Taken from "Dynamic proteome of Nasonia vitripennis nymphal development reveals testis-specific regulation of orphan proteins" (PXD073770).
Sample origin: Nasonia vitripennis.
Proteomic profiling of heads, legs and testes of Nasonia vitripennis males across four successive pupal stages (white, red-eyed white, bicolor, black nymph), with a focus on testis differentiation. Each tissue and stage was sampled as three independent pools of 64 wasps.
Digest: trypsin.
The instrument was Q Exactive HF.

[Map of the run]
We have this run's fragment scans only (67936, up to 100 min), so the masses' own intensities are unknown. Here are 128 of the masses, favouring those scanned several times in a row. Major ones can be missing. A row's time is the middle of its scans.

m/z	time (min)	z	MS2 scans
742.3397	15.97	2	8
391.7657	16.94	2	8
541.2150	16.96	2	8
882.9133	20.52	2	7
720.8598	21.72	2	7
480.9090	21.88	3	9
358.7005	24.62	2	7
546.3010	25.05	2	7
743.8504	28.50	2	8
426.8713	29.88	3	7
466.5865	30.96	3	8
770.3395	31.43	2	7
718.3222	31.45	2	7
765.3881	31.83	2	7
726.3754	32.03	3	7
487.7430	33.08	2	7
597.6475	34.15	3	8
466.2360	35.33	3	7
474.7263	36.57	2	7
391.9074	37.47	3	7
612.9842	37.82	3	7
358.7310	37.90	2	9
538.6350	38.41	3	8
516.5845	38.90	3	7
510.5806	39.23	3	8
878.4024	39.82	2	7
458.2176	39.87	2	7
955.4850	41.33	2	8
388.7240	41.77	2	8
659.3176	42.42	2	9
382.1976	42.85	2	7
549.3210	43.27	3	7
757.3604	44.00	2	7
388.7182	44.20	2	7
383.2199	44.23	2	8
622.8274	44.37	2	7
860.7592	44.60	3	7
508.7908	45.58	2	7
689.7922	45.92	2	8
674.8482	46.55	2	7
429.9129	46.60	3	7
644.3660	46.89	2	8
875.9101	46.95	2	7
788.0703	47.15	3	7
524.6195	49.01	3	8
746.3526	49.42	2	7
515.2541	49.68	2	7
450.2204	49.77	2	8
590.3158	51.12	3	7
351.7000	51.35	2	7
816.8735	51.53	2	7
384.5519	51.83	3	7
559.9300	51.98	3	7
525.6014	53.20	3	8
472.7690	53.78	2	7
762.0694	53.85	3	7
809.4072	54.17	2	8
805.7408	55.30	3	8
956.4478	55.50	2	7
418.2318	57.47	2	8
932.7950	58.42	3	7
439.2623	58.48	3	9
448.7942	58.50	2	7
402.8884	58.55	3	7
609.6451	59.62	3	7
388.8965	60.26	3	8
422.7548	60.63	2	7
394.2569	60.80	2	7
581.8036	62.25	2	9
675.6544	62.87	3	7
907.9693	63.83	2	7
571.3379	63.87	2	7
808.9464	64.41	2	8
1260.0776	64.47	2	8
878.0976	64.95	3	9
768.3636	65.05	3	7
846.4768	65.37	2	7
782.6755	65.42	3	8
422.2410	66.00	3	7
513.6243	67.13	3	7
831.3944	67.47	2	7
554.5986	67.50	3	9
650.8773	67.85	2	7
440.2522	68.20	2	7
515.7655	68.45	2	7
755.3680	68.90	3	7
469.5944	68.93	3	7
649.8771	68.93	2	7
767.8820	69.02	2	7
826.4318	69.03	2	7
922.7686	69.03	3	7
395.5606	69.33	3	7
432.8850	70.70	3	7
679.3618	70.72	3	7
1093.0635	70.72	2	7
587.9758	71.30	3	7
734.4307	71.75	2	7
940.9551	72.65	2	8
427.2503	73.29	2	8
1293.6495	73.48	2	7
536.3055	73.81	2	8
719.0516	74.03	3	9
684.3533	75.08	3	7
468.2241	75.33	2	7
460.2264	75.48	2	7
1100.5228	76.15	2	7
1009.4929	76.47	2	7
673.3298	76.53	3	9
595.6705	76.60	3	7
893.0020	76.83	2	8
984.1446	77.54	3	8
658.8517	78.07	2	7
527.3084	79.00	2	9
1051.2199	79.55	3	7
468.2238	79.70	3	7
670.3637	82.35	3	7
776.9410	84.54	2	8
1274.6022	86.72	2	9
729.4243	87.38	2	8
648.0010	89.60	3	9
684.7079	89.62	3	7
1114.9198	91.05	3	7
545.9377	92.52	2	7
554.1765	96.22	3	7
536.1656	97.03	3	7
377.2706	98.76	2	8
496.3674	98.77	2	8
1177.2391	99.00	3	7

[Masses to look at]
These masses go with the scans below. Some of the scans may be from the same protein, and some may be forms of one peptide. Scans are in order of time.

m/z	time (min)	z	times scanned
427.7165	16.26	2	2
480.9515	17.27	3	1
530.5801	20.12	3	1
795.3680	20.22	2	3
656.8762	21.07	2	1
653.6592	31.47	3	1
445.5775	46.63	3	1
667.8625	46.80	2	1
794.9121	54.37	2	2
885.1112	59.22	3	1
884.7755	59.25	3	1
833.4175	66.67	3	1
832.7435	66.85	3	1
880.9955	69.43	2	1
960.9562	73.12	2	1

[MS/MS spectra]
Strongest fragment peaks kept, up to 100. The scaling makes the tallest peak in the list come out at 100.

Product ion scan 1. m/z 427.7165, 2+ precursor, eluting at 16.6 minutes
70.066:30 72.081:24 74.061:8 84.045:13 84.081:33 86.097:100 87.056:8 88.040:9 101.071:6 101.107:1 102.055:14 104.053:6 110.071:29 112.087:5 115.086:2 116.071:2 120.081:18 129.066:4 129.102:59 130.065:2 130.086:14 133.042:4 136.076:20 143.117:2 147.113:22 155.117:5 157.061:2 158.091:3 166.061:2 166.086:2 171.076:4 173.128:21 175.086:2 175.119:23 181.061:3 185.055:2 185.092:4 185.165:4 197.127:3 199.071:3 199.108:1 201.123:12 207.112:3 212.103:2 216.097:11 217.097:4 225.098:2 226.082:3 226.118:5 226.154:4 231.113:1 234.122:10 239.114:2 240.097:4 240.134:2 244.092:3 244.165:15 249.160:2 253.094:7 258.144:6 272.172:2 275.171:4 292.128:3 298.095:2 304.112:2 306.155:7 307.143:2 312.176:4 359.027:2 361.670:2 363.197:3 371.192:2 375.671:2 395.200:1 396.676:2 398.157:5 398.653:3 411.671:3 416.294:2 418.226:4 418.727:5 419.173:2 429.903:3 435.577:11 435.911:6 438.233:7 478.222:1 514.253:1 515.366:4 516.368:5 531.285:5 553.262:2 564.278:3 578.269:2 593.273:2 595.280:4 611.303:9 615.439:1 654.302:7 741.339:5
Assigned peaks:
m/z 147.113: y(1)
m/z 275.171: y(2)
m/z 438.233: y(3)
m/z 553.262: y(4)
m/z 654.302: y(5)
m/z 741.339: y(6)
m/z 201.123: b(2)
m/z 129.102: y(1)-H2O
m/z 130.086: y(1)-NH3
m/z 258.144: y(2)-NH3
m/z 173.128: a(2)
m/z 304.112: STD internal
m/z 74.061: T immonium
m/z 84.045: Q-NH3 immonium
m/z 84.081: K-NH3 immonium
m/z 86.097: L/I immonium
m/z 88.040: D immonium
m/z 101.071: Q immonium
m/z 101.107: K immonium
m/z 136.076: Y immonium
Candidate sequences: {"LSTDYQK": 0.99}

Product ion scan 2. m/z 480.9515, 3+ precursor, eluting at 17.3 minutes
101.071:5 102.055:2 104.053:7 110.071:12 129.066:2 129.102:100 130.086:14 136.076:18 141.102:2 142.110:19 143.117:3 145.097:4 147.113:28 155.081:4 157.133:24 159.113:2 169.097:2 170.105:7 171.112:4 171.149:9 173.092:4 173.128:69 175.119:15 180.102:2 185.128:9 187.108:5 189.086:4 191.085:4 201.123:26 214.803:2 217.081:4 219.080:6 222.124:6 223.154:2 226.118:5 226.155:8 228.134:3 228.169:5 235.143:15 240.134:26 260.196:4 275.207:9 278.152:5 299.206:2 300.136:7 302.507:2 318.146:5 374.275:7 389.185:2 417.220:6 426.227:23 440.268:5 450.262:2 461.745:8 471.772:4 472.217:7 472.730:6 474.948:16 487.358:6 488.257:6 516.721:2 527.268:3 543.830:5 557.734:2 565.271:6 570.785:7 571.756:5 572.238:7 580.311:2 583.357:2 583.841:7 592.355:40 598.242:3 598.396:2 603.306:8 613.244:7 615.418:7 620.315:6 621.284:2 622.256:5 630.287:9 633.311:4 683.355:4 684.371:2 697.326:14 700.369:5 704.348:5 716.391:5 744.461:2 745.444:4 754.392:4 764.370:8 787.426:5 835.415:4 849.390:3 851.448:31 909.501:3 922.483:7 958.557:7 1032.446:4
Assigned peaks:
m/z 147.113: y(1)
m/z 275.207: y(2)
m/z 374.275: y(3)
m/z 487.358: y(4)
m/z 615.418: y(5)
m/z 744.461: y(6)
m/z 958.557: y(8)
m/z 543.830: y(9)++
m/z 592.355: y(10)++
m/z 129.102: y(1)-H2O
m/z 130.086: y(1)-NH3
m/z 598.396: y(5)-NH3
m/z 583.841: y(10)-NH3++
m/z 240.134: b(2)-H2O
m/z 169.097: b(3)-H2O++
m/z 580.311: b(5)-H2O
m/z 102.055: a(1)
m/z 474.948: precursor-H2O+++
m/z 101.071: Q immonium
Candidate sequences: {"EKPKDVEQIVKK": 0.99}
Likely also present: TVVSMAPAQDHKR/3 at m/z 480.59, with y(1) 175.119, b(2) 201.123, y(5) 683.355, y(6) 754.392, y(7) 851.448, y(8) 922.483

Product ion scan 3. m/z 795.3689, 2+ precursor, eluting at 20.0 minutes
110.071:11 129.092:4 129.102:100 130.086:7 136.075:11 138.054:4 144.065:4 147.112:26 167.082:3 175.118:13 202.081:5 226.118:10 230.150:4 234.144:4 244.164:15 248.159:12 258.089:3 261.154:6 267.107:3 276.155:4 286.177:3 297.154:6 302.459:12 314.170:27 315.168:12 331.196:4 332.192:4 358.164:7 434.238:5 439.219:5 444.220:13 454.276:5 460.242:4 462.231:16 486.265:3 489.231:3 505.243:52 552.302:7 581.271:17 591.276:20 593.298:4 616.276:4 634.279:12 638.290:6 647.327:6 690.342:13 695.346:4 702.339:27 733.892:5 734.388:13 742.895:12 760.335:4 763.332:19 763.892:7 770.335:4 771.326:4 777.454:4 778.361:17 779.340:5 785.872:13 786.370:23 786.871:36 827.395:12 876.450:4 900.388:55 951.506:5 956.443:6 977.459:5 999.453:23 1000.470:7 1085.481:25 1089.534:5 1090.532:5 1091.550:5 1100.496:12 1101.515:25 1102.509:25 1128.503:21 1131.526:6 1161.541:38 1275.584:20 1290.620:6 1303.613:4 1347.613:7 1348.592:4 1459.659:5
Assigned peaks:
m/z 147.112: y(1)
m/z 248.159: y(2)
m/z 505.243: y(4)
m/z 634.279: y(5)
m/z 763.332: y(6)
m/z 900.388: y(7)
m/z 999.453: y(8)
m/z 1128.503: y(9)
m/z 1275.584: y(10)
m/z 638.290: y(10)++
m/z 702.339: y(11)++
m/z 315.168: b(3)
m/z 462.231: b(4)
m/z 591.276: b(5)
m/z 690.342: b(6)
m/z 827.395: b(7)
m/z 956.443: b(8)
m/z 1085.481: b(9)
m/z 129.102: y(1)-H2O
m/z 130.086: y(1)-NH3
m/z 230.150: y(2)-H2O
m/z 616.276: y(5)-H2O
m/z 297.154: b(3)-H2O
m/z 444.220: b(4)-H2O
m/z 434.238: a(4)
m/z 786.370: precursor-H2O++
m/z 258.089: PC[Carbamidomethyl] internal
m/z 267.107: HE internal
m/z 110.071: H immonium
m/z 786.871: precursor-H2O++ M+1
Candidate sequences: {"ADKFEVHEEPC[Carbamidomethyl]TK": 0.99}

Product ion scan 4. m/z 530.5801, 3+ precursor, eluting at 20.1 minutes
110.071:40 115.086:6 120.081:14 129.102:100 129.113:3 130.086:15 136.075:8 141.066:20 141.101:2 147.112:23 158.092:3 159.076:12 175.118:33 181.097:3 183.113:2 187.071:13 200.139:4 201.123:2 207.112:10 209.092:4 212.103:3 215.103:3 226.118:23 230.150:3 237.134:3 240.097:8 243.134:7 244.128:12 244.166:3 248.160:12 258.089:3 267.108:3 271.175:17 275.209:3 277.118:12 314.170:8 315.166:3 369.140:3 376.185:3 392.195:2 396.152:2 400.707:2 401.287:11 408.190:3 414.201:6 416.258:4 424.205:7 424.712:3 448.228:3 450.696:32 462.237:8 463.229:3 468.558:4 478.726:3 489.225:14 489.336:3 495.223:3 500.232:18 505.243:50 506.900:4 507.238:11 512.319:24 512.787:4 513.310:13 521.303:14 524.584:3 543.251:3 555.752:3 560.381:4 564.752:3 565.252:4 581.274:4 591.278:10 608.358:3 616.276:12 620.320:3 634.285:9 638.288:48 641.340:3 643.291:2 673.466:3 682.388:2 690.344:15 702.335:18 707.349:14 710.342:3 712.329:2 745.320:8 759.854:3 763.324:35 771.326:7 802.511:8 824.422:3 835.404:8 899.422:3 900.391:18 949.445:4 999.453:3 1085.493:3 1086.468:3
The same neutral mass as scan 3, at another charge and at about the same time. The peaks in common include scan 3's y(2), y(4), y(5), y(6), y(7), y(8), y(10)++ and y(11)++.
Assigned peaks:
m/z 147.112: y(1)
m/z 248.160: y(2)
m/z 408.190: y(3)
m/z 505.243: y(4)
m/z 634.285: y(5)
m/z 763.324: y(6)
m/z 900.391: y(7)
m/z 450.696: y(7)++
m/z 999.453: y(8)
m/z 500.232: y(8)++
m/z 564.752: y(9)++
m/z 638.288: y(10)++
m/z 702.335: y(11)++
m/z 468.558: y(11)+++
m/z 759.854: y(12)++
m/z 506.900: y(12)+++
m/z 187.071: b(2)
m/z 315.166: b(3)
m/z 462.237: b(4)
m/z 591.278: b(5)
m/z 690.344: b(6)
m/z 414.201: b(7)++
m/z 478.726: b(8)++
m/z 1085.493: b(9)
m/z 543.251: b(9)++
m/z 129.102: y(1)-H2O
m/z 130.086: y(1)-NH3
m/z 230.150: y(2)-H2O
m/z 616.276: y(5)-H2O
m/z 745.320: y(6)-H2O
m/z 555.752: y(9)-H2O++
m/z 159.076: a(2)
m/z 237.134: VH internal
m/z 244.128: DK internal
m/z 258.089: PC[Carbamidomethyl] internal
m/z 267.108: HE internal
m/z 277.118: FE internal
m/z 376.185: FEV internal
m/z 396.152: HEE internal
m/z 110.071: H immonium
m/z 120.081: F immonium
m/z 565.252: y(9)++ M+1
Candidate sequences: {"ADKFEVHEEPC[Carbamidomethyl]TK": 0.99}

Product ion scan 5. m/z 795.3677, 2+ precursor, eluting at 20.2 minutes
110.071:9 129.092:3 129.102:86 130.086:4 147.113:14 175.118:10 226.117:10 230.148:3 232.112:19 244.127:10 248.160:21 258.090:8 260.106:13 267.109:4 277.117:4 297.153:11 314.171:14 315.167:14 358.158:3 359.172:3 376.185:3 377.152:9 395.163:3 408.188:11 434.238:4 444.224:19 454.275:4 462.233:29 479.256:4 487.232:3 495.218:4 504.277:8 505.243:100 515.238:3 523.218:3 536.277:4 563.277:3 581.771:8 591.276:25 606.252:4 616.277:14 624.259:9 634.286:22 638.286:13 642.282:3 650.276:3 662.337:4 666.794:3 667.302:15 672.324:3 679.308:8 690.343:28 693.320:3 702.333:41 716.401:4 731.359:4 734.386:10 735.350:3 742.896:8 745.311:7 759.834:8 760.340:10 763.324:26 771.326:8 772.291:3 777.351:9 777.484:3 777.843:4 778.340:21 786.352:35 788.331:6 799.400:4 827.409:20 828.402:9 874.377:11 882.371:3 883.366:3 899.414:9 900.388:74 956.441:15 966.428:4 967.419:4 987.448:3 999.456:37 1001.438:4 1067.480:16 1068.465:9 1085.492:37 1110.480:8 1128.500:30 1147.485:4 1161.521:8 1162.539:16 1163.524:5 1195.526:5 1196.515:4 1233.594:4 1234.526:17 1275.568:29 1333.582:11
The same neutral mass as scan 4, at another charge and at about the same time. Shared peaks include that scan's y(3), y(4), y(5), y(6), y(7), y(8), y(10)++ and y(11)++.
Assigned peaks:
m/z 147.113: y(1)
m/z 248.160: y(2)
m/z 408.188: y(3)
m/z 505.243: y(4)
m/z 634.286: y(5)
m/z 763.324: y(6)
m/z 900.388: y(7)
m/z 999.456: y(8)
m/z 1128.500: y(9)
m/z 1275.568: y(10)
m/z 638.286: y(10)++
m/z 702.333: y(11)++
m/z 315.167: b(3)
m/z 462.233: b(4)
m/z 591.276: b(5)
m/z 690.343: b(6)
m/z 827.409: b(7)
m/z 956.441: b(8)
m/z 1085.492: b(9)
m/z 129.102: y(1)-H2O
m/z 130.086: y(1)-NH3
m/z 230.148: y(2)-H2O
m/z 487.232: y(4)-H2O
m/z 616.277: y(5)-H2O
m/z 745.311: y(6)-H2O
m/z 882.371: y(7)-H2O
m/z 883.366: y(7)-NH3
m/z 1110.480: y(9)-H2O
m/z 693.320: y(11)-H2O++
m/z 297.153: b(3)-H2O
m/z 444.224: b(4)-H2O
m/z 672.324: b(6)-H2O
m/z 1067.480: b(9)-H2O
m/z 1068.465: b(9)-NH3
m/z 434.238: a(4)
m/z 563.277: a(5)
m/z 786.352: precursor-H2O++
m/z 244.127: DK internal
m/z 258.090: PC[Carbamidomethyl] internal
m/z 267.109: HE internal
m/z 277.117: FE internal
m/z 376.185: FEV internal
m/z 495.218: EVHE internal
m/z 504.277: KFEV internal
m/z 110.071: H immonium
Candidate sequences: {"ADKFEVHEEPC[Carbamidomethyl]TK": 0.99}

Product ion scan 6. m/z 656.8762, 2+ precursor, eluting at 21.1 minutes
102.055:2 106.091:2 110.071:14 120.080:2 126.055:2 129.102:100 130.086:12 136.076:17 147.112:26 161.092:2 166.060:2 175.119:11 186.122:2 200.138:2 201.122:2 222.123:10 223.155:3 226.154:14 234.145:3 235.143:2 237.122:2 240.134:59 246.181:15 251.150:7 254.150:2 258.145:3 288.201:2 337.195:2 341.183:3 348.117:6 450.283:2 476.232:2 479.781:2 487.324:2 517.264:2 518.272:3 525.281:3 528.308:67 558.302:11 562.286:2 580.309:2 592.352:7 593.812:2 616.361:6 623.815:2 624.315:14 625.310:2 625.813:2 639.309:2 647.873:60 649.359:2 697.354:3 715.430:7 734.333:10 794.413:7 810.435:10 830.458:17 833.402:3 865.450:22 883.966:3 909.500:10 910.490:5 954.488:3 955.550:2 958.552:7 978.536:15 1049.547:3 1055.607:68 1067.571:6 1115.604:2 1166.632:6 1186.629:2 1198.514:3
Relative to scan 2, the neutral mass is about 128.09 Da lighter. The peaks in common include scan 2's y(1). Moved by the same mass, divided by the ion's charge: scan 2's y(3) to 246.181 (y(2) here), y(5) to 487.324 (y(4) here), y(6) to 616.361 (y(5) here), y(8) to 830.458 (y(7) here), y(9)++ to 479.781 (y(8)++ here).
Assigned peaks:
m/z 147.112: y(1)
m/z 246.181: y(2)
m/z 487.324: y(4)
m/z 616.361: y(5)
m/z 715.430: y(6)
m/z 830.458: y(7)
m/z 958.552: y(8)
m/z 479.781: y(8)++
m/z 1055.607: y(9)
m/z 528.308: y(9)++
m/z 592.352: y(10)++
m/z 258.145: b(2)
m/z 954.488: b(8)
m/z 1067.571: b(9)
m/z 1166.632: b(10)
m/z 129.102: y(1)-H2O
m/z 130.086: y(1)-NH3
m/z 240.134: b(2)-H2O
m/z 580.309: b(5)-H2O
m/z 1049.547: b(9)-H2O
m/z 525.281: b(9)-H2O++
m/z 102.055: a(1)
m/z 647.873: precursor-H2O++
m/z 226.154: KP internal
m/z 341.183: PKD internal
m/z 697.354: PKDVEQ internal
Candidate sequences: {"EKPKDVEQIVK": 0.99}
Likely also present: KAHLASQYLQR/2 at m/z 657.87, with y(1) 175.119, b(2) 200.138, b(3) 337.195, b(4) 450.283, y(6) 794.413, y(7) 865.450, y(8) 978.536, y(10) 1186.629

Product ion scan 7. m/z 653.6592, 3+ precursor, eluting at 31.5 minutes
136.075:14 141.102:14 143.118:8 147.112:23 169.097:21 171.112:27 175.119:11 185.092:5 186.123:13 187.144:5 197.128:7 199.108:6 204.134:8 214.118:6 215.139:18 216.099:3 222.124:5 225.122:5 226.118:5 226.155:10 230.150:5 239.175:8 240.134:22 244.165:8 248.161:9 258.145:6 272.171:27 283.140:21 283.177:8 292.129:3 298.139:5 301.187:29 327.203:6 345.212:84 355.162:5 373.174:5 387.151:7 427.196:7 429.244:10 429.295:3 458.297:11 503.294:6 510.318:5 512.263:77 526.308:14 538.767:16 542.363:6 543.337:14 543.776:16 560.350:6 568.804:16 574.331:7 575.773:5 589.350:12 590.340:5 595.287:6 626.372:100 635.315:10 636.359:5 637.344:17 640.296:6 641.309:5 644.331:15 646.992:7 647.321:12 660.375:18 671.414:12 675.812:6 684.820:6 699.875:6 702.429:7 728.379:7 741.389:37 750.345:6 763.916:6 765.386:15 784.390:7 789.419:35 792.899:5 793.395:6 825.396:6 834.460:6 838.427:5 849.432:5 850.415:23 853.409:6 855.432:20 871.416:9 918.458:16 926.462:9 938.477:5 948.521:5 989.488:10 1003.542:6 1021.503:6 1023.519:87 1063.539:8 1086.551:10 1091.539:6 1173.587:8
Assigned peaks:
m/z 147.112: y(1)
m/z 248.161: y(2)
m/z 345.212: y(3)
m/z 458.297: y(4)
m/z 660.375: y(6)
m/z 789.419: y(7)
m/z 918.458: y(8)
m/z 989.488: y(9)
m/z 1086.551: y(10)
m/z 543.776: y(10)++
m/z 1173.587: y(11)
m/z 699.875: y(13)++
m/z 728.379: y(14)++
m/z 792.899: y(15)++
m/z 850.415: y(16)++
m/z 258.145: b(2)
m/z 373.174: b(3)
m/z 784.390: b(7)
m/z 871.416: b(8)
m/z 684.820: b(13)++
m/z 750.345: b(14)++
m/z 327.203: y(3)-H2O
m/z 240.134: b(2)-H2O
m/z 355.162: b(3)-H2O
m/z 853.409: b(8)-H2O
m/z 1021.503: b(10)-H2O
m/z 575.773: b(11)-H2O++
m/z 640.296: b(12)-H2O++
m/z 675.812: b(13)-H2O++
m/z 230.150: a(2)
m/z 646.992: precursor-H2O+++
m/z 647.321: precursor-NH3+++
m/z 283.177: GPK internal
m/z 298.139: PAE internal
m/z 793.395: y(15)++ M+1
Candidate sequences: {"EKDEGPKSPAEEAMIPTK isolated at M+2": 0.99}

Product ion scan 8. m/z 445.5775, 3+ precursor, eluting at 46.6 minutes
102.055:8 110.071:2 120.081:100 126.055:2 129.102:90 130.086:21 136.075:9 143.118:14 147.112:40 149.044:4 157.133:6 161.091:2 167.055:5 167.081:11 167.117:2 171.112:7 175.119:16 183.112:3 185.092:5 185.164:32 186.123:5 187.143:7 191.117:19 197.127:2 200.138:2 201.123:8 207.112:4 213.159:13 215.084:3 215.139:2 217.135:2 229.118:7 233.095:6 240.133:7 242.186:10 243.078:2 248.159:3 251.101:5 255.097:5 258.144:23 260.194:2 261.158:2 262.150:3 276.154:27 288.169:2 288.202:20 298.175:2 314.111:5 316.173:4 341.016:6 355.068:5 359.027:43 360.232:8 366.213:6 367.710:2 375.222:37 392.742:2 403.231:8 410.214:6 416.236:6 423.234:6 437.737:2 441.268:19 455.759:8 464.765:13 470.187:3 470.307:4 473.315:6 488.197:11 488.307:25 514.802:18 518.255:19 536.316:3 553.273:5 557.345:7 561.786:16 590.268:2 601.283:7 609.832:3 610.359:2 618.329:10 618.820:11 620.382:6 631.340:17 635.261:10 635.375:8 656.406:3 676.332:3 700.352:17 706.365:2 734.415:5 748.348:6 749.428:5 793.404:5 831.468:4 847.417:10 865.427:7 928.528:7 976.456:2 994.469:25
Assigned peaks:
m/z 147.112: y(1)
m/z 276.154: y(2)
m/z 375.222: y(3)
m/z 488.307: y(4)
m/z 635.375: y(5)
m/z 865.427: y(7)
m/z 994.469: y(8)
m/z 561.786: y(9)++
m/z 618.329: y(10)++
m/z 213.159: b(2)
m/z 700.352: b(6)
m/z 847.417: b(7)
m/z 129.102: y(1)-H2O
m/z 130.086: y(1)-NH3
m/z 258.144: y(2)-H2O
m/z 976.456: y(8)-H2O
m/z 553.273: y(9)-NH3++
m/z 185.164: a(2)
m/z 488.197: KEDD internal
m/z 102.055: E immonium
m/z 120.081: F immonium
Candidate sequences: {"VLKEDDFLVEK": 0.99}
Likely also present: AFGKPPPTITFR/3 at m/z 444.59, with y(1) 175.119, y(3) 423.234, y(4) 536.316, y(6) 734.415, y(7) 831.468, y(8) 928.528

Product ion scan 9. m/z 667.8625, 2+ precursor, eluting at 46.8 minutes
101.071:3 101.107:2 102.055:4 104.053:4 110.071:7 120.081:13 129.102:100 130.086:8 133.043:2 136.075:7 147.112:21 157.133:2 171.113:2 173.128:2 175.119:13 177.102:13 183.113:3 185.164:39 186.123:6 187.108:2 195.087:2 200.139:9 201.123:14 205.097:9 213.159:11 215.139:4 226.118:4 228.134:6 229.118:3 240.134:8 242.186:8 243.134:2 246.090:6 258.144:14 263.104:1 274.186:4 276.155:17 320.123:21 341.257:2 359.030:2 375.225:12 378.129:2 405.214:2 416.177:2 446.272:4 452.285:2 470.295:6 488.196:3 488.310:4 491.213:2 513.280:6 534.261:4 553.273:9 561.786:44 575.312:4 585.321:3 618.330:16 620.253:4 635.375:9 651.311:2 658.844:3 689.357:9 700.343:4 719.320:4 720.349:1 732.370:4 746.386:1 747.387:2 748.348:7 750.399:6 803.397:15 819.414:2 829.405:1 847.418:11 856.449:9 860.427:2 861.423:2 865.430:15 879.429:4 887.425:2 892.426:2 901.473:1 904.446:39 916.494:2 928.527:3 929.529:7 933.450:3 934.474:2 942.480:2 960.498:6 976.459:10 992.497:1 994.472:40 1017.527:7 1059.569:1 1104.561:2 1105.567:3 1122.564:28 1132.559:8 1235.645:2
The same neutral mass as scan 8, in a different charge state and at about the same time. Recurring here: scan 8's y(2), y(3), y(4), y(5), y(7), y(8), y(9)++ and y(10)++.
Assigned peaks:
m/z 147.112: y(1)
m/z 276.155: y(2)
m/z 375.225: y(3)
m/z 488.310: y(4)
m/z 635.375: y(5)
m/z 750.399: y(6)
m/z 865.430: y(7)
m/z 994.472: y(8)
m/z 1122.564: y(9)
m/z 561.786: y(9)++
m/z 1235.645: y(10)
m/z 618.330: y(10)++
m/z 213.159: b(2)
m/z 341.257: b(3)
m/z 470.295: b(4)
m/z 585.321: b(5)
m/z 700.343: b(6)
m/z 847.418: b(7)
m/z 960.498: b(8)
m/z 1059.569: b(9)
m/z 129.102: y(1)-H2O
m/z 130.086: y(1)-NH3
m/z 258.144: y(2)-H2O
m/z 976.459: y(8)-H2O
m/z 1104.561: y(9)-H2O
m/z 553.273: y(9)-NH3++
m/z 452.285: b(4)-H2O
m/z 829.405: b(7)-H2O
m/z 942.480: b(8)-H2O
m/z 185.164: a(2)
m/z 201.123: VE-CO internal
m/z 229.118: VE internal
m/z 242.186: LK internal
m/z 263.104: DF internal
m/z 378.129: DDF internal
m/z 488.196: KEDD internal
m/z 491.213: DDFL internal
m/z 101.107: K immonium
m/z 102.055: E immonium
m/z 120.081: F immonium
m/z 1105.567: y(9)-H2O M+1
Candidate sequences: {"VLKEDDFLVEK": 0.99}
Likely also present: GFDITNNEATVR/2 at m/z 668.83, with y(1) 175.119, b(2) 205.097, y(2) 274.186, b(3) 320.123, y(4) 446.272, y(5) 575.312, y(6) 689.357, y(7) 803.397, y(8) 904.446, y(9) 1017.527, y(10) 1132.559

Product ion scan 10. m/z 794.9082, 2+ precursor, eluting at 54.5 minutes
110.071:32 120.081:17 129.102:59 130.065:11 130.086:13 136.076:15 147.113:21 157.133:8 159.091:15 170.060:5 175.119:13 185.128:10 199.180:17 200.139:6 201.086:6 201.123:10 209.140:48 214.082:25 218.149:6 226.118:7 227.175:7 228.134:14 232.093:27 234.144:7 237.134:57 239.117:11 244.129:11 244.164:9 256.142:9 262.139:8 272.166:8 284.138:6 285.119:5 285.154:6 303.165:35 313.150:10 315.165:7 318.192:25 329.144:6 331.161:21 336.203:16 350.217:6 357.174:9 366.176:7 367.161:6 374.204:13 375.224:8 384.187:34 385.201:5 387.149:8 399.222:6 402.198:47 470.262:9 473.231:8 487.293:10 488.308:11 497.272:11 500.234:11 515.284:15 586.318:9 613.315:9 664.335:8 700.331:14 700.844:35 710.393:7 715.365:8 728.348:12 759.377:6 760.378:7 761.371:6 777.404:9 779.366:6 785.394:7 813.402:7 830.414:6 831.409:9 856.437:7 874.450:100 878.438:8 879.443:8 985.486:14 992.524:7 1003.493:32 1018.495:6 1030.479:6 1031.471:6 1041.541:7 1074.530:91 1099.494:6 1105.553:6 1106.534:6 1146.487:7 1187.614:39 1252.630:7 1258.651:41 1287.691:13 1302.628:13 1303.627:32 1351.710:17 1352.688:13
Assigned peaks:
m/z 147.113: y(1)
m/z 262.139: y(2)
m/z 375.224: y(3)
m/z 488.308: y(4)
m/z 777.404: y(7)
m/z 874.450: y(8)
m/z 1003.493: y(9)
m/z 1074.530: y(10)
m/z 1187.614: y(11)
m/z 1258.651: y(12)
m/z 232.093: b(3)
m/z 331.161: b(4)
m/z 402.198: b(5)
m/z 515.284: b(6)
m/z 586.318: b(7)
m/z 715.365: b(8)
m/z 129.102: y(1)-H2O
m/z 130.086: y(1)-NH3
m/z 244.129: y(2)-H2O
m/z 760.378: y(7)-NH3
m/z 856.437: y(8)-H2O
m/z 985.486: y(9)-H2O
m/z 214.082: b(3)-H2O
m/z 313.150: b(4)-H2O
m/z 384.187: b(5)-H2O
m/z 497.272: b(6)-H2O
m/z 303.165: a(4)
m/z 374.204: a(5)
m/z 157.133: AI-CO internal
m/z 185.128: AI internal
m/z 199.180: II-CO internal
m/z 201.086: AE internal
m/z 227.175: II internal
m/z 228.134: GVA internal
m/z 315.165: SGVA internal
m/z 387.149: PSSD internal
m/z 500.234: PSSDI internal
m/z 613.315: PSSDII internal
Candidate sequences: {"SSGVAIAEPSSDIIDK": 0.99}

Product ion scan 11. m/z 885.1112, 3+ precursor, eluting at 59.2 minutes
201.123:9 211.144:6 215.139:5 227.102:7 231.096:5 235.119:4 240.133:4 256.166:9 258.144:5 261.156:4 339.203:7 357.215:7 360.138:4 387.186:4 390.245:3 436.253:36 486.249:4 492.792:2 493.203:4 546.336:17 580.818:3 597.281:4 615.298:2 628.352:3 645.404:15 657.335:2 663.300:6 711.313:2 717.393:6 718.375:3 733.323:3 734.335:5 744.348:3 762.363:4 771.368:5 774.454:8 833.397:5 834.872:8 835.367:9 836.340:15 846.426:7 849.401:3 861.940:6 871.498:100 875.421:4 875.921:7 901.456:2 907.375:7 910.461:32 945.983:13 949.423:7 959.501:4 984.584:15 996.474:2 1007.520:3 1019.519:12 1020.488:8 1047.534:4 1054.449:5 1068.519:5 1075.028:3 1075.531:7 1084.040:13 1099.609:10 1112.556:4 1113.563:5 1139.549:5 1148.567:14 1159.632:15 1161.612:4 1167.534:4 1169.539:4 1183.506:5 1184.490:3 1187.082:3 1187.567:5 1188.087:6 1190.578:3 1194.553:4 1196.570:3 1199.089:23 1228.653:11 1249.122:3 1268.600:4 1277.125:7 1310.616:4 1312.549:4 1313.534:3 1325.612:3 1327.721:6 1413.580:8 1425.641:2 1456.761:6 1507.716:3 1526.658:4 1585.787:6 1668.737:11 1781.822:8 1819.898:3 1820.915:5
Assigned peaks:
m/z 390.245: y(3)
m/z 546.336: y(5)
m/z 645.404: y(6)
m/z 774.454: y(7)
m/z 871.498: y(8)
m/z 436.253: y(8)++
m/z 984.584: y(9)
m/z 492.792: y(9)++
m/z 1099.609: y(10)
m/z 1228.653: y(11)
m/z 1327.721: y(12)
m/z 1456.761: y(13)
m/z 1585.787: y(14)
m/z 861.940: y(15)++
m/z 1819.898: y(16)
m/z 910.461: y(16)++
m/z 945.983: y(17)++
m/z 1019.519: y(18)++
m/z 1084.040: y(19)++
m/z 1148.567: y(20)++
m/z 1199.089: y(21)++
m/z 1277.125: y(23)++
m/z 256.166: b(3)
m/z 357.215: b(4)
m/z 486.249: b(5)
m/z 615.298: b(6)
m/z 762.363: b(7)
m/z 833.397: b(8)
m/z 1196.570: b(11)
m/z 1325.612: b(12)
m/z 663.300: b(12)++
m/z 1668.737: b(15)
m/z 834.872: b(15)++
m/z 1781.822: b(16)
m/z 901.456: y(16)-H2O++
m/z 1075.028: y(19)-H2O++
m/z 1075.531: y(19)-NH3++
m/z 1139.549: y(20)-H2O++
m/z 1190.578: y(21)-NH3++
m/z 1268.600: y(23)-NH3++
m/z 339.203: b(4)-H2O
m/z 597.281: b(6)-H2O
m/z 744.348: b(7)-H2O
m/z 201.123: VT internal
m/z 211.144: IP internal
m/z 227.102: PE internal
m/z 231.096: TE internal
m/z 235.119: PH internal
m/z 240.133: GVT-H2O internal
m/z 258.144: GVT internal
m/z 360.138: TEE internal
m/z 387.186: GVTE internal
m/z 493.203: PHEE internal
m/z 835.367: b(15)++ M+1
m/z 1820.915: y(16) M+1
Candidate sequences: {"VGVTEEFAPHEEVEDIPEVGVSKR isolated at M+1": 0.99}

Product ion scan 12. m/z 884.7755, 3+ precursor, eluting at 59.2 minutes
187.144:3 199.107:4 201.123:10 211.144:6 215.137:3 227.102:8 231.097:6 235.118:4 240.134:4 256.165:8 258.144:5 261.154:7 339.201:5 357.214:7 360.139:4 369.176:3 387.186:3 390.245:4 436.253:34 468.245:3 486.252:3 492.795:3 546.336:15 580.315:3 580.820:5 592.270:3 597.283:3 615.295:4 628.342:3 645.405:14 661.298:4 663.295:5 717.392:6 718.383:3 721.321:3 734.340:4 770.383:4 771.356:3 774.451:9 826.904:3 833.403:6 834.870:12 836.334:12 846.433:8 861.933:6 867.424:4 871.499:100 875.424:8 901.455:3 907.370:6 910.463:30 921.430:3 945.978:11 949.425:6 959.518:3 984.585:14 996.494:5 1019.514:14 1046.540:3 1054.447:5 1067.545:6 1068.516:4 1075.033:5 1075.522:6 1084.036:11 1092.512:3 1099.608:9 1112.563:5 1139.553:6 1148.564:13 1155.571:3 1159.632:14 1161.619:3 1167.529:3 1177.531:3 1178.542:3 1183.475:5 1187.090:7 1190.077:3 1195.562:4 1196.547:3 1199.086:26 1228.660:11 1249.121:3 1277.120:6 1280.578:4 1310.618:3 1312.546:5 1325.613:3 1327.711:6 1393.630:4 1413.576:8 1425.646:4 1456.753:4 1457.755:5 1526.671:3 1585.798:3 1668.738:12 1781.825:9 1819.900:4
Assigned peaks:
m/z 390.245: y(3)
m/z 546.336: y(5)
m/z 645.405: y(6)
m/z 774.451: y(7)
m/z 871.499: y(8)
m/z 436.253: y(8)++
m/z 984.585: y(9)
m/z 492.795: y(9)++
m/z 1099.608: y(10)
m/z 1228.660: y(11)
m/z 1327.711: y(12)
m/z 1456.753: y(13)
m/z 1585.798: y(14)
m/z 861.933: y(15)++
m/z 1819.900: y(16)
m/z 910.463: y(16)++
m/z 945.978: y(17)++
m/z 1019.514: y(18)++
m/z 1084.036: y(19)++
m/z 1148.564: y(20)++
m/z 1199.086: y(21)++
m/z 1277.120: y(23)++
m/z 256.165: b(3)
m/z 357.214: b(4)
m/z 486.252: b(5)
m/z 615.295: b(6)
m/z 833.403: b(8)
m/z 1196.547: b(11)
m/z 1325.613: b(12)
m/z 663.295: b(12)++
m/z 1668.738: b(15)
m/z 834.870: b(15)++
m/z 1781.825: b(16)
m/z 901.455: y(16)-H2O++
m/z 1075.033: y(19)-H2O++
m/z 1075.522: y(19)-NH3++
m/z 1139.553: y(20)-H2O++
m/z 1190.077: y(21)-H2O++
m/z 339.201: b(4)-H2O
m/z 468.245: b(5)-H2O
m/z 597.283: b(6)-H2O
m/z 1178.542: b(11)-H2O
m/z 199.107: PE-CO internal
m/z 201.123: VT internal
m/z 211.144: IP internal
m/z 227.102: PE internal
m/z 231.097: TE internal
m/z 235.118: PH internal
m/z 240.134: GVT-H2O internal
m/z 258.144: GVT internal
m/z 360.139: TEE internal
m/z 387.186: GVTE internal
m/z 592.270: PHEEV internal
m/z 1457.755: y(13) M+1
Candidate sequences: {"VGVTEEFAPHEEVEDIPEVGVSKR": 0.99}

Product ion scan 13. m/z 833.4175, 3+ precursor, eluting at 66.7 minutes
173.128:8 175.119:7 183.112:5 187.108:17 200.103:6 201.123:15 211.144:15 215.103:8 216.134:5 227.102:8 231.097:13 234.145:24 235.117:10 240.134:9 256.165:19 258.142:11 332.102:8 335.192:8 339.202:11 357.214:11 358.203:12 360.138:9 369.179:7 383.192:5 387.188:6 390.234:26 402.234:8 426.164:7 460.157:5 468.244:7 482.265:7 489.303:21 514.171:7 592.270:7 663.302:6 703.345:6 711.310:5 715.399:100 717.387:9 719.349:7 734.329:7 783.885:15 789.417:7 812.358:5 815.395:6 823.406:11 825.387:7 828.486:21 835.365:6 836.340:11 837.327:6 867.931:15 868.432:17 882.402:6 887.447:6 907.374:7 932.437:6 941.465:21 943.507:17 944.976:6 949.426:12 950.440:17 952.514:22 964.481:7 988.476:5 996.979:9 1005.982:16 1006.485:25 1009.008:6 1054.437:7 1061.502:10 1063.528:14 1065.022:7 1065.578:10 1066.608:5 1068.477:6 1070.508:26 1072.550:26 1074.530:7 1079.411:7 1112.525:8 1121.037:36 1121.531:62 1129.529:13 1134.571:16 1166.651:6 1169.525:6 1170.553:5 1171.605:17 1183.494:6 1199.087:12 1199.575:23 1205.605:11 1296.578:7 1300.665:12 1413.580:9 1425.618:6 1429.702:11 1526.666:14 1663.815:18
Assigned peaks:
m/z 234.145: y(2)
m/z 390.234: y(4)
m/z 489.303: y(5)
m/z 715.399: y(7)
m/z 358.203: y(7)++
m/z 828.486: y(8)
m/z 943.507: y(9)
m/z 1072.550: y(10)
m/z 1300.665: y(12)
m/z 1429.702: y(13)
m/z 783.885: y(14)++
m/z 1663.815: y(15)
m/z 867.931: y(16)++
m/z 941.465: y(17)++
m/z 1005.982: y(18)++
m/z 1070.508: y(19)++
m/z 1121.037: y(20)++
m/z 1170.553: y(21)++
m/z 1199.087: y(22)++
m/z 256.165: b(3)
m/z 357.214: b(4)
m/z 663.302: b(12)++
m/z 216.134: y(2)-H2O
m/z 187.108: y(4)-NH3++
m/z 823.406: y(15)-H2O++
m/z 996.979: y(18)-H2O++
m/z 1061.502: y(19)-H2O++
m/z 1112.525: y(20)-NH3++
m/z 339.202: b(4)-H2O
m/z 468.244: b(5)-H2O
m/z 815.395: b(8)-H2O
m/z 882.402: b(16)-H2O++
m/z 173.128: VT-CO internal
m/z 183.112: VT-H2O internal
m/z 201.123: VT internal
m/z 211.144: IP internal
m/z 227.102: PE internal
m/z 231.097: TE internal
m/z 235.117: PH internal
m/z 240.134: GVT-H2O internal
m/z 258.142: GVT internal
m/z 360.138: TEE internal
m/z 383.192: PEVG internal
m/z 387.188: GVTE internal
m/z 592.270: PHEEV internal
m/z 868.432: y(16)++ M+1
m/z 1006.485: y(18)++ M+1
m/z 1121.531: y(20)++ M+1
Candidate sequences: {"VGVTEEFAPHEEVEDIPEVGVSK isolated at M+2": 0.99}

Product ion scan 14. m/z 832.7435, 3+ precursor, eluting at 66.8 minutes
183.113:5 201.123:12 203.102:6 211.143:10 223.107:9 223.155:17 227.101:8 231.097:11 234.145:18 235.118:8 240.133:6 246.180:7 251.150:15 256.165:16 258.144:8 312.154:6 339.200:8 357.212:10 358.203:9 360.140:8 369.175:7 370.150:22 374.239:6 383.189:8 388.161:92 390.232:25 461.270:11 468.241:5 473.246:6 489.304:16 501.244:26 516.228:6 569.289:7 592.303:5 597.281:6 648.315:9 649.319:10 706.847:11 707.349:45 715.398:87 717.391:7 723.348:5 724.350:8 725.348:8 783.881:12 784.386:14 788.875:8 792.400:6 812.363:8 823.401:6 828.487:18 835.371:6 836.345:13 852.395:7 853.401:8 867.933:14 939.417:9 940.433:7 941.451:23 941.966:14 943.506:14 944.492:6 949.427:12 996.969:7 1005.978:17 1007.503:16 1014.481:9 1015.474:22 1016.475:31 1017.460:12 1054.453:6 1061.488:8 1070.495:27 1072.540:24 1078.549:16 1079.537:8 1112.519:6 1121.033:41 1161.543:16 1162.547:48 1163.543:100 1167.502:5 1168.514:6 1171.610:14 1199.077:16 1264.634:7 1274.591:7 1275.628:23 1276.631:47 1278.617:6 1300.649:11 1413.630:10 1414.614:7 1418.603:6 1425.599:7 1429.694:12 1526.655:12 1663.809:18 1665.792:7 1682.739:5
Relative to scan 12, the neutral mass is about 156.10 Da lighter. Shared peaks include scan 12's b(3) and b(4). Moved by the same mass, divided by the ion's charge: scan 12's y(3) to 234.145 (y(2) here), y(5) to 390.232 (y(4) here), y(6) to 489.304 (y(5) here), y(8) to 715.398 (y(7) here), y(8)++ to 358.203 (y(7)++ here).
Assigned peaks:
m/z 234.145: y(2)
m/z 390.232: y(4)
m/z 489.304: y(5)
m/z 715.398: y(7)
m/z 358.203: y(7)++
m/z 828.487: y(8)
m/z 943.506: y(9)
m/z 1072.540: y(10)
m/z 1171.610: y(11)
m/z 1300.649: y(12)
m/z 1429.694: y(13)
m/z 783.881: y(14)++
m/z 1663.809: y(15)
m/z 867.933: y(16)++
m/z 941.451: y(17)++
m/z 1005.978: y(18)++
m/z 1070.495: y(19)++
m/z 1121.033: y(20)++
m/z 1199.077: y(22)++
m/z 256.165: b(3)
m/z 357.212: b(4)
m/z 706.847: y(13)-NH3++
m/z 823.401: y(15)-H2O++
m/z 996.969: y(18)-H2O++
m/z 1061.488: y(19)-H2O++
m/z 1112.519: y(20)-NH3++
m/z 1161.543: y(21)-H2O++
m/z 339.200: b(4)-H2O
m/z 468.241: b(5)-H2O
m/z 597.281: b(6)-H2O
m/z 240.133: GVT-H2O internal
m/z 258.144: GVT internal
m/z 360.140: TEE internal
m/z 383.189: PEVG internal
m/z 569.289: PEVGVS internal
m/z 784.386: y(14)++ M+1
Candidate sequences: {"VGVTEEFAPHEEVEDIPEVGVSK": 0.99}
Likely also present: SYHIFYQMMSGAVK/2 at m/z 831.39, with y(2) 246.180, y(4) 374.239, b(3) 388.161, y(5) 461.270, b(4) 501.244, b(5) 648.315, y(7) 723.348

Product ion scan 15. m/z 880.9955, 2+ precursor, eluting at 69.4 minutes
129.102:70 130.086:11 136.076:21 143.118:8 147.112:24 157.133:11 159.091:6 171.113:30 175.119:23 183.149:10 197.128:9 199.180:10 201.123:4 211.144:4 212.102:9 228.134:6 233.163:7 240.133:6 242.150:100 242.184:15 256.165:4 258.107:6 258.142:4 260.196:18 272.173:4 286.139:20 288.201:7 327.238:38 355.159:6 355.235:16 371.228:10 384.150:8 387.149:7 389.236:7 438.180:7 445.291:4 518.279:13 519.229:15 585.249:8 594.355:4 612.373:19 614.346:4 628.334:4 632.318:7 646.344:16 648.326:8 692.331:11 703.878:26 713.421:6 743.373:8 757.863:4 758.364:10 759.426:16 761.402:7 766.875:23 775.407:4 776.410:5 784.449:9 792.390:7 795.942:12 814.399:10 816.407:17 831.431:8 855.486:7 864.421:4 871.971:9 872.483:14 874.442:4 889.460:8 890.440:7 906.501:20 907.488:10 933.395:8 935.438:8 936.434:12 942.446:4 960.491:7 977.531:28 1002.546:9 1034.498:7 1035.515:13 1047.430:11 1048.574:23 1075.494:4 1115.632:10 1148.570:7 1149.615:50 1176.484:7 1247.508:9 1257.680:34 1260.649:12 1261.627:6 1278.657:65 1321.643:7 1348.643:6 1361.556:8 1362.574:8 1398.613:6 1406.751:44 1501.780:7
Assigned peaks:
m/z 147.112: y(1)
m/z 260.196: y(2)
m/z 389.236: y(3)
m/z 518.279: y(4)
m/z 646.344: y(5)
m/z 759.426: y(6)
m/z 906.501: y(7)
m/z 977.531: y(8)
m/z 1048.574: y(9)
m/z 1149.615: y(10)
m/z 1278.657: y(11)
m/z 1406.751: y(12)
m/z 703.878: y(12)++
m/z 795.942: y(14)++
m/z 171.113: b(2)
m/z 242.150: b(3)
m/z 355.235: b(4)
m/z 612.373: b(6)
m/z 713.421: b(7)
m/z 784.449: b(8)
m/z 855.486: b(9)
m/z 1002.546: b(10)
m/z 1115.632: b(11)
m/z 1501.780: b(14)
m/z 129.102: y(1)-H2O
m/z 130.086: y(1)-NH3
m/z 242.184: y(2)-H2O
m/z 371.228: y(3)-H2O
m/z 628.334: y(5)-H2O
m/z 889.460: y(7)-NH3
m/z 960.491: y(8)-NH3
m/z 1260.649: y(11)-H2O
m/z 1261.627: y(11)-NH3
m/z 594.355: b(6)-H2O
m/z 143.118: a(2)
m/z 327.238: a(4)
m/z 872.483: precursor-NH3++
m/z 256.165: AAI internal
m/z 258.107: QE internal
m/z 387.149: QEE internal
Candidate sequences: {"VAAIKETAAFLQEEIK": 0.99}

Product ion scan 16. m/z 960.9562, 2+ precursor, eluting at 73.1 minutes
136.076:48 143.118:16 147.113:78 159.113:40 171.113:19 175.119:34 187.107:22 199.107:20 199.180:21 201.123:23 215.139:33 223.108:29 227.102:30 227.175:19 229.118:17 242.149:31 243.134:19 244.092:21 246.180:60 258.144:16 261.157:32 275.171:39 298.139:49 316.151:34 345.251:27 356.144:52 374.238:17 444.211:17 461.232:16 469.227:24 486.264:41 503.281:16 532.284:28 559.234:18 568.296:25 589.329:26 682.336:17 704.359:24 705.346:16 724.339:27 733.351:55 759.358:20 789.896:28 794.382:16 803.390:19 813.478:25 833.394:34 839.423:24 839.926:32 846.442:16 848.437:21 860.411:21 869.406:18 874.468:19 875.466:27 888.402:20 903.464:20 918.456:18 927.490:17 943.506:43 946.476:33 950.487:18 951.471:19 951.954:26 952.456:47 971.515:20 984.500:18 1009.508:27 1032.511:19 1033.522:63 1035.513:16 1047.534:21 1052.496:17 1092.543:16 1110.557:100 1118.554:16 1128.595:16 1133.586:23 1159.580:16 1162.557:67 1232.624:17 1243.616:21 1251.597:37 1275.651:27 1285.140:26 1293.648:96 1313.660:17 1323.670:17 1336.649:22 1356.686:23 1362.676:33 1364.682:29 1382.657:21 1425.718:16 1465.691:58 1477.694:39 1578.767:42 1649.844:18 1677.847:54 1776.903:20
Assigned peaks:
m/z 147.113: y(1)
m/z 275.171: y(3)
m/z 461.232: y(5)
m/z 589.329: y(6)
m/z 704.359: y(7)
m/z 833.394: y(8)
m/z 946.476: y(9)
m/z 1033.522: y(10)
m/z 1162.557: y(11)
m/z 1275.651: y(12)
m/z 1362.676: y(13)
m/z 1477.694: y(14)
m/z 803.390: y(15)++
m/z 316.151: b(3)
m/z 444.211: b(4)
m/z 559.234: b(5)
m/z 759.358: b(7)
m/z 888.402: b(8)
m/z 201.123: y(2)-NH3
m/z 258.144: y(3)-NH3
m/z 794.382: y(15)-H2O++
m/z 298.139: b(3)-H2O
m/z 951.954: precursor-H2O++
m/z 952.456: precursor-NH3++
m/z 244.092: ADG internal
Candidate sequences: {"DSLQDSLESLEDKADGAK": 0.99}

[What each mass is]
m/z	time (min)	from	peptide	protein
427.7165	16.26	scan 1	LSTDYQK	Microtubule-associated protein futsch (A0A7M7HGD8)
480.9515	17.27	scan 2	EKPKDVEQIVKK	Microtubule-associated protein futsch (A0A7M7HGD8)
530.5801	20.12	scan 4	ADKFEVHEEPC[Carbamidomethyl]TK	Microtubule-associated protein futsch (A0A7M7HGD8)
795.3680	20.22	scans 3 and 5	ADKFEVHEEPC[Carbamidomethyl]TK	Microtubule-associated protein futsch (A0A7M7HGD8)
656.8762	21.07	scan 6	EKPKDVEQIVK	Microtubule-associated protein futsch (A0A7M7HGD8)
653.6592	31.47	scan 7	EKDEGPKSPAEEAMIPTK isolated at M+2	Microtubule-associated protein futsch (A0A7M7HGD8)
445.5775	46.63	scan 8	VLKEDDFLVEK	Microtubule-associated protein futsch (A0A7M7HGD8)
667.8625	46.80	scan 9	VLKEDDFLVEK	Microtubule-associated protein futsch (A0A7M7HGD8)
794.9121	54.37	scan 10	SSGVAIAEPSSDIIDK	Microtubule-associated protein futsch (A0A7M7HGD8)
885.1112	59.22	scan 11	VGVTEEFAPHEEVEDIPEVGVSKR isolated at M+1	Microtubule-associated protein futsch (A0A7M7HGD8)
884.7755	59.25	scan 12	VGVTEEFAPHEEVEDIPEVGVSKR	Microtubule-associated protein futsch (A0A7M7HGD8)
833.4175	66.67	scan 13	VGVTEEFAPHEEVEDIPEVGVSK isolated at M+2	Microtubule-associated protein futsch (A0A7M7HGD8)
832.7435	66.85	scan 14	VGVTEEFAPHEEVEDIPEVGVSK	Microtubule-associated protein futsch (A0A7M7HGD8)
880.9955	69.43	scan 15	VAAIKETAAFLQEEIK	Microtubule-associated protein futsch (A0A7M7HGD8)
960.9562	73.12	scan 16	DSLQDSLESLEDKADGAK	Microtubule-associated protein futsch (A0A7M7HGD8)

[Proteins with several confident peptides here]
- Scans 1, 2, 3, 4, 5, 6, 7, 8, 9, 10, 11, 12, 13, 14, 15 and 16: 11 peptides of Microtubule-associated protein futsch (A0A7M7HGD8). These scans cover residues 1347-1378, 1415-1432, 1518-1529, 1533-1543 and 1552-1613 of its 5421 residues.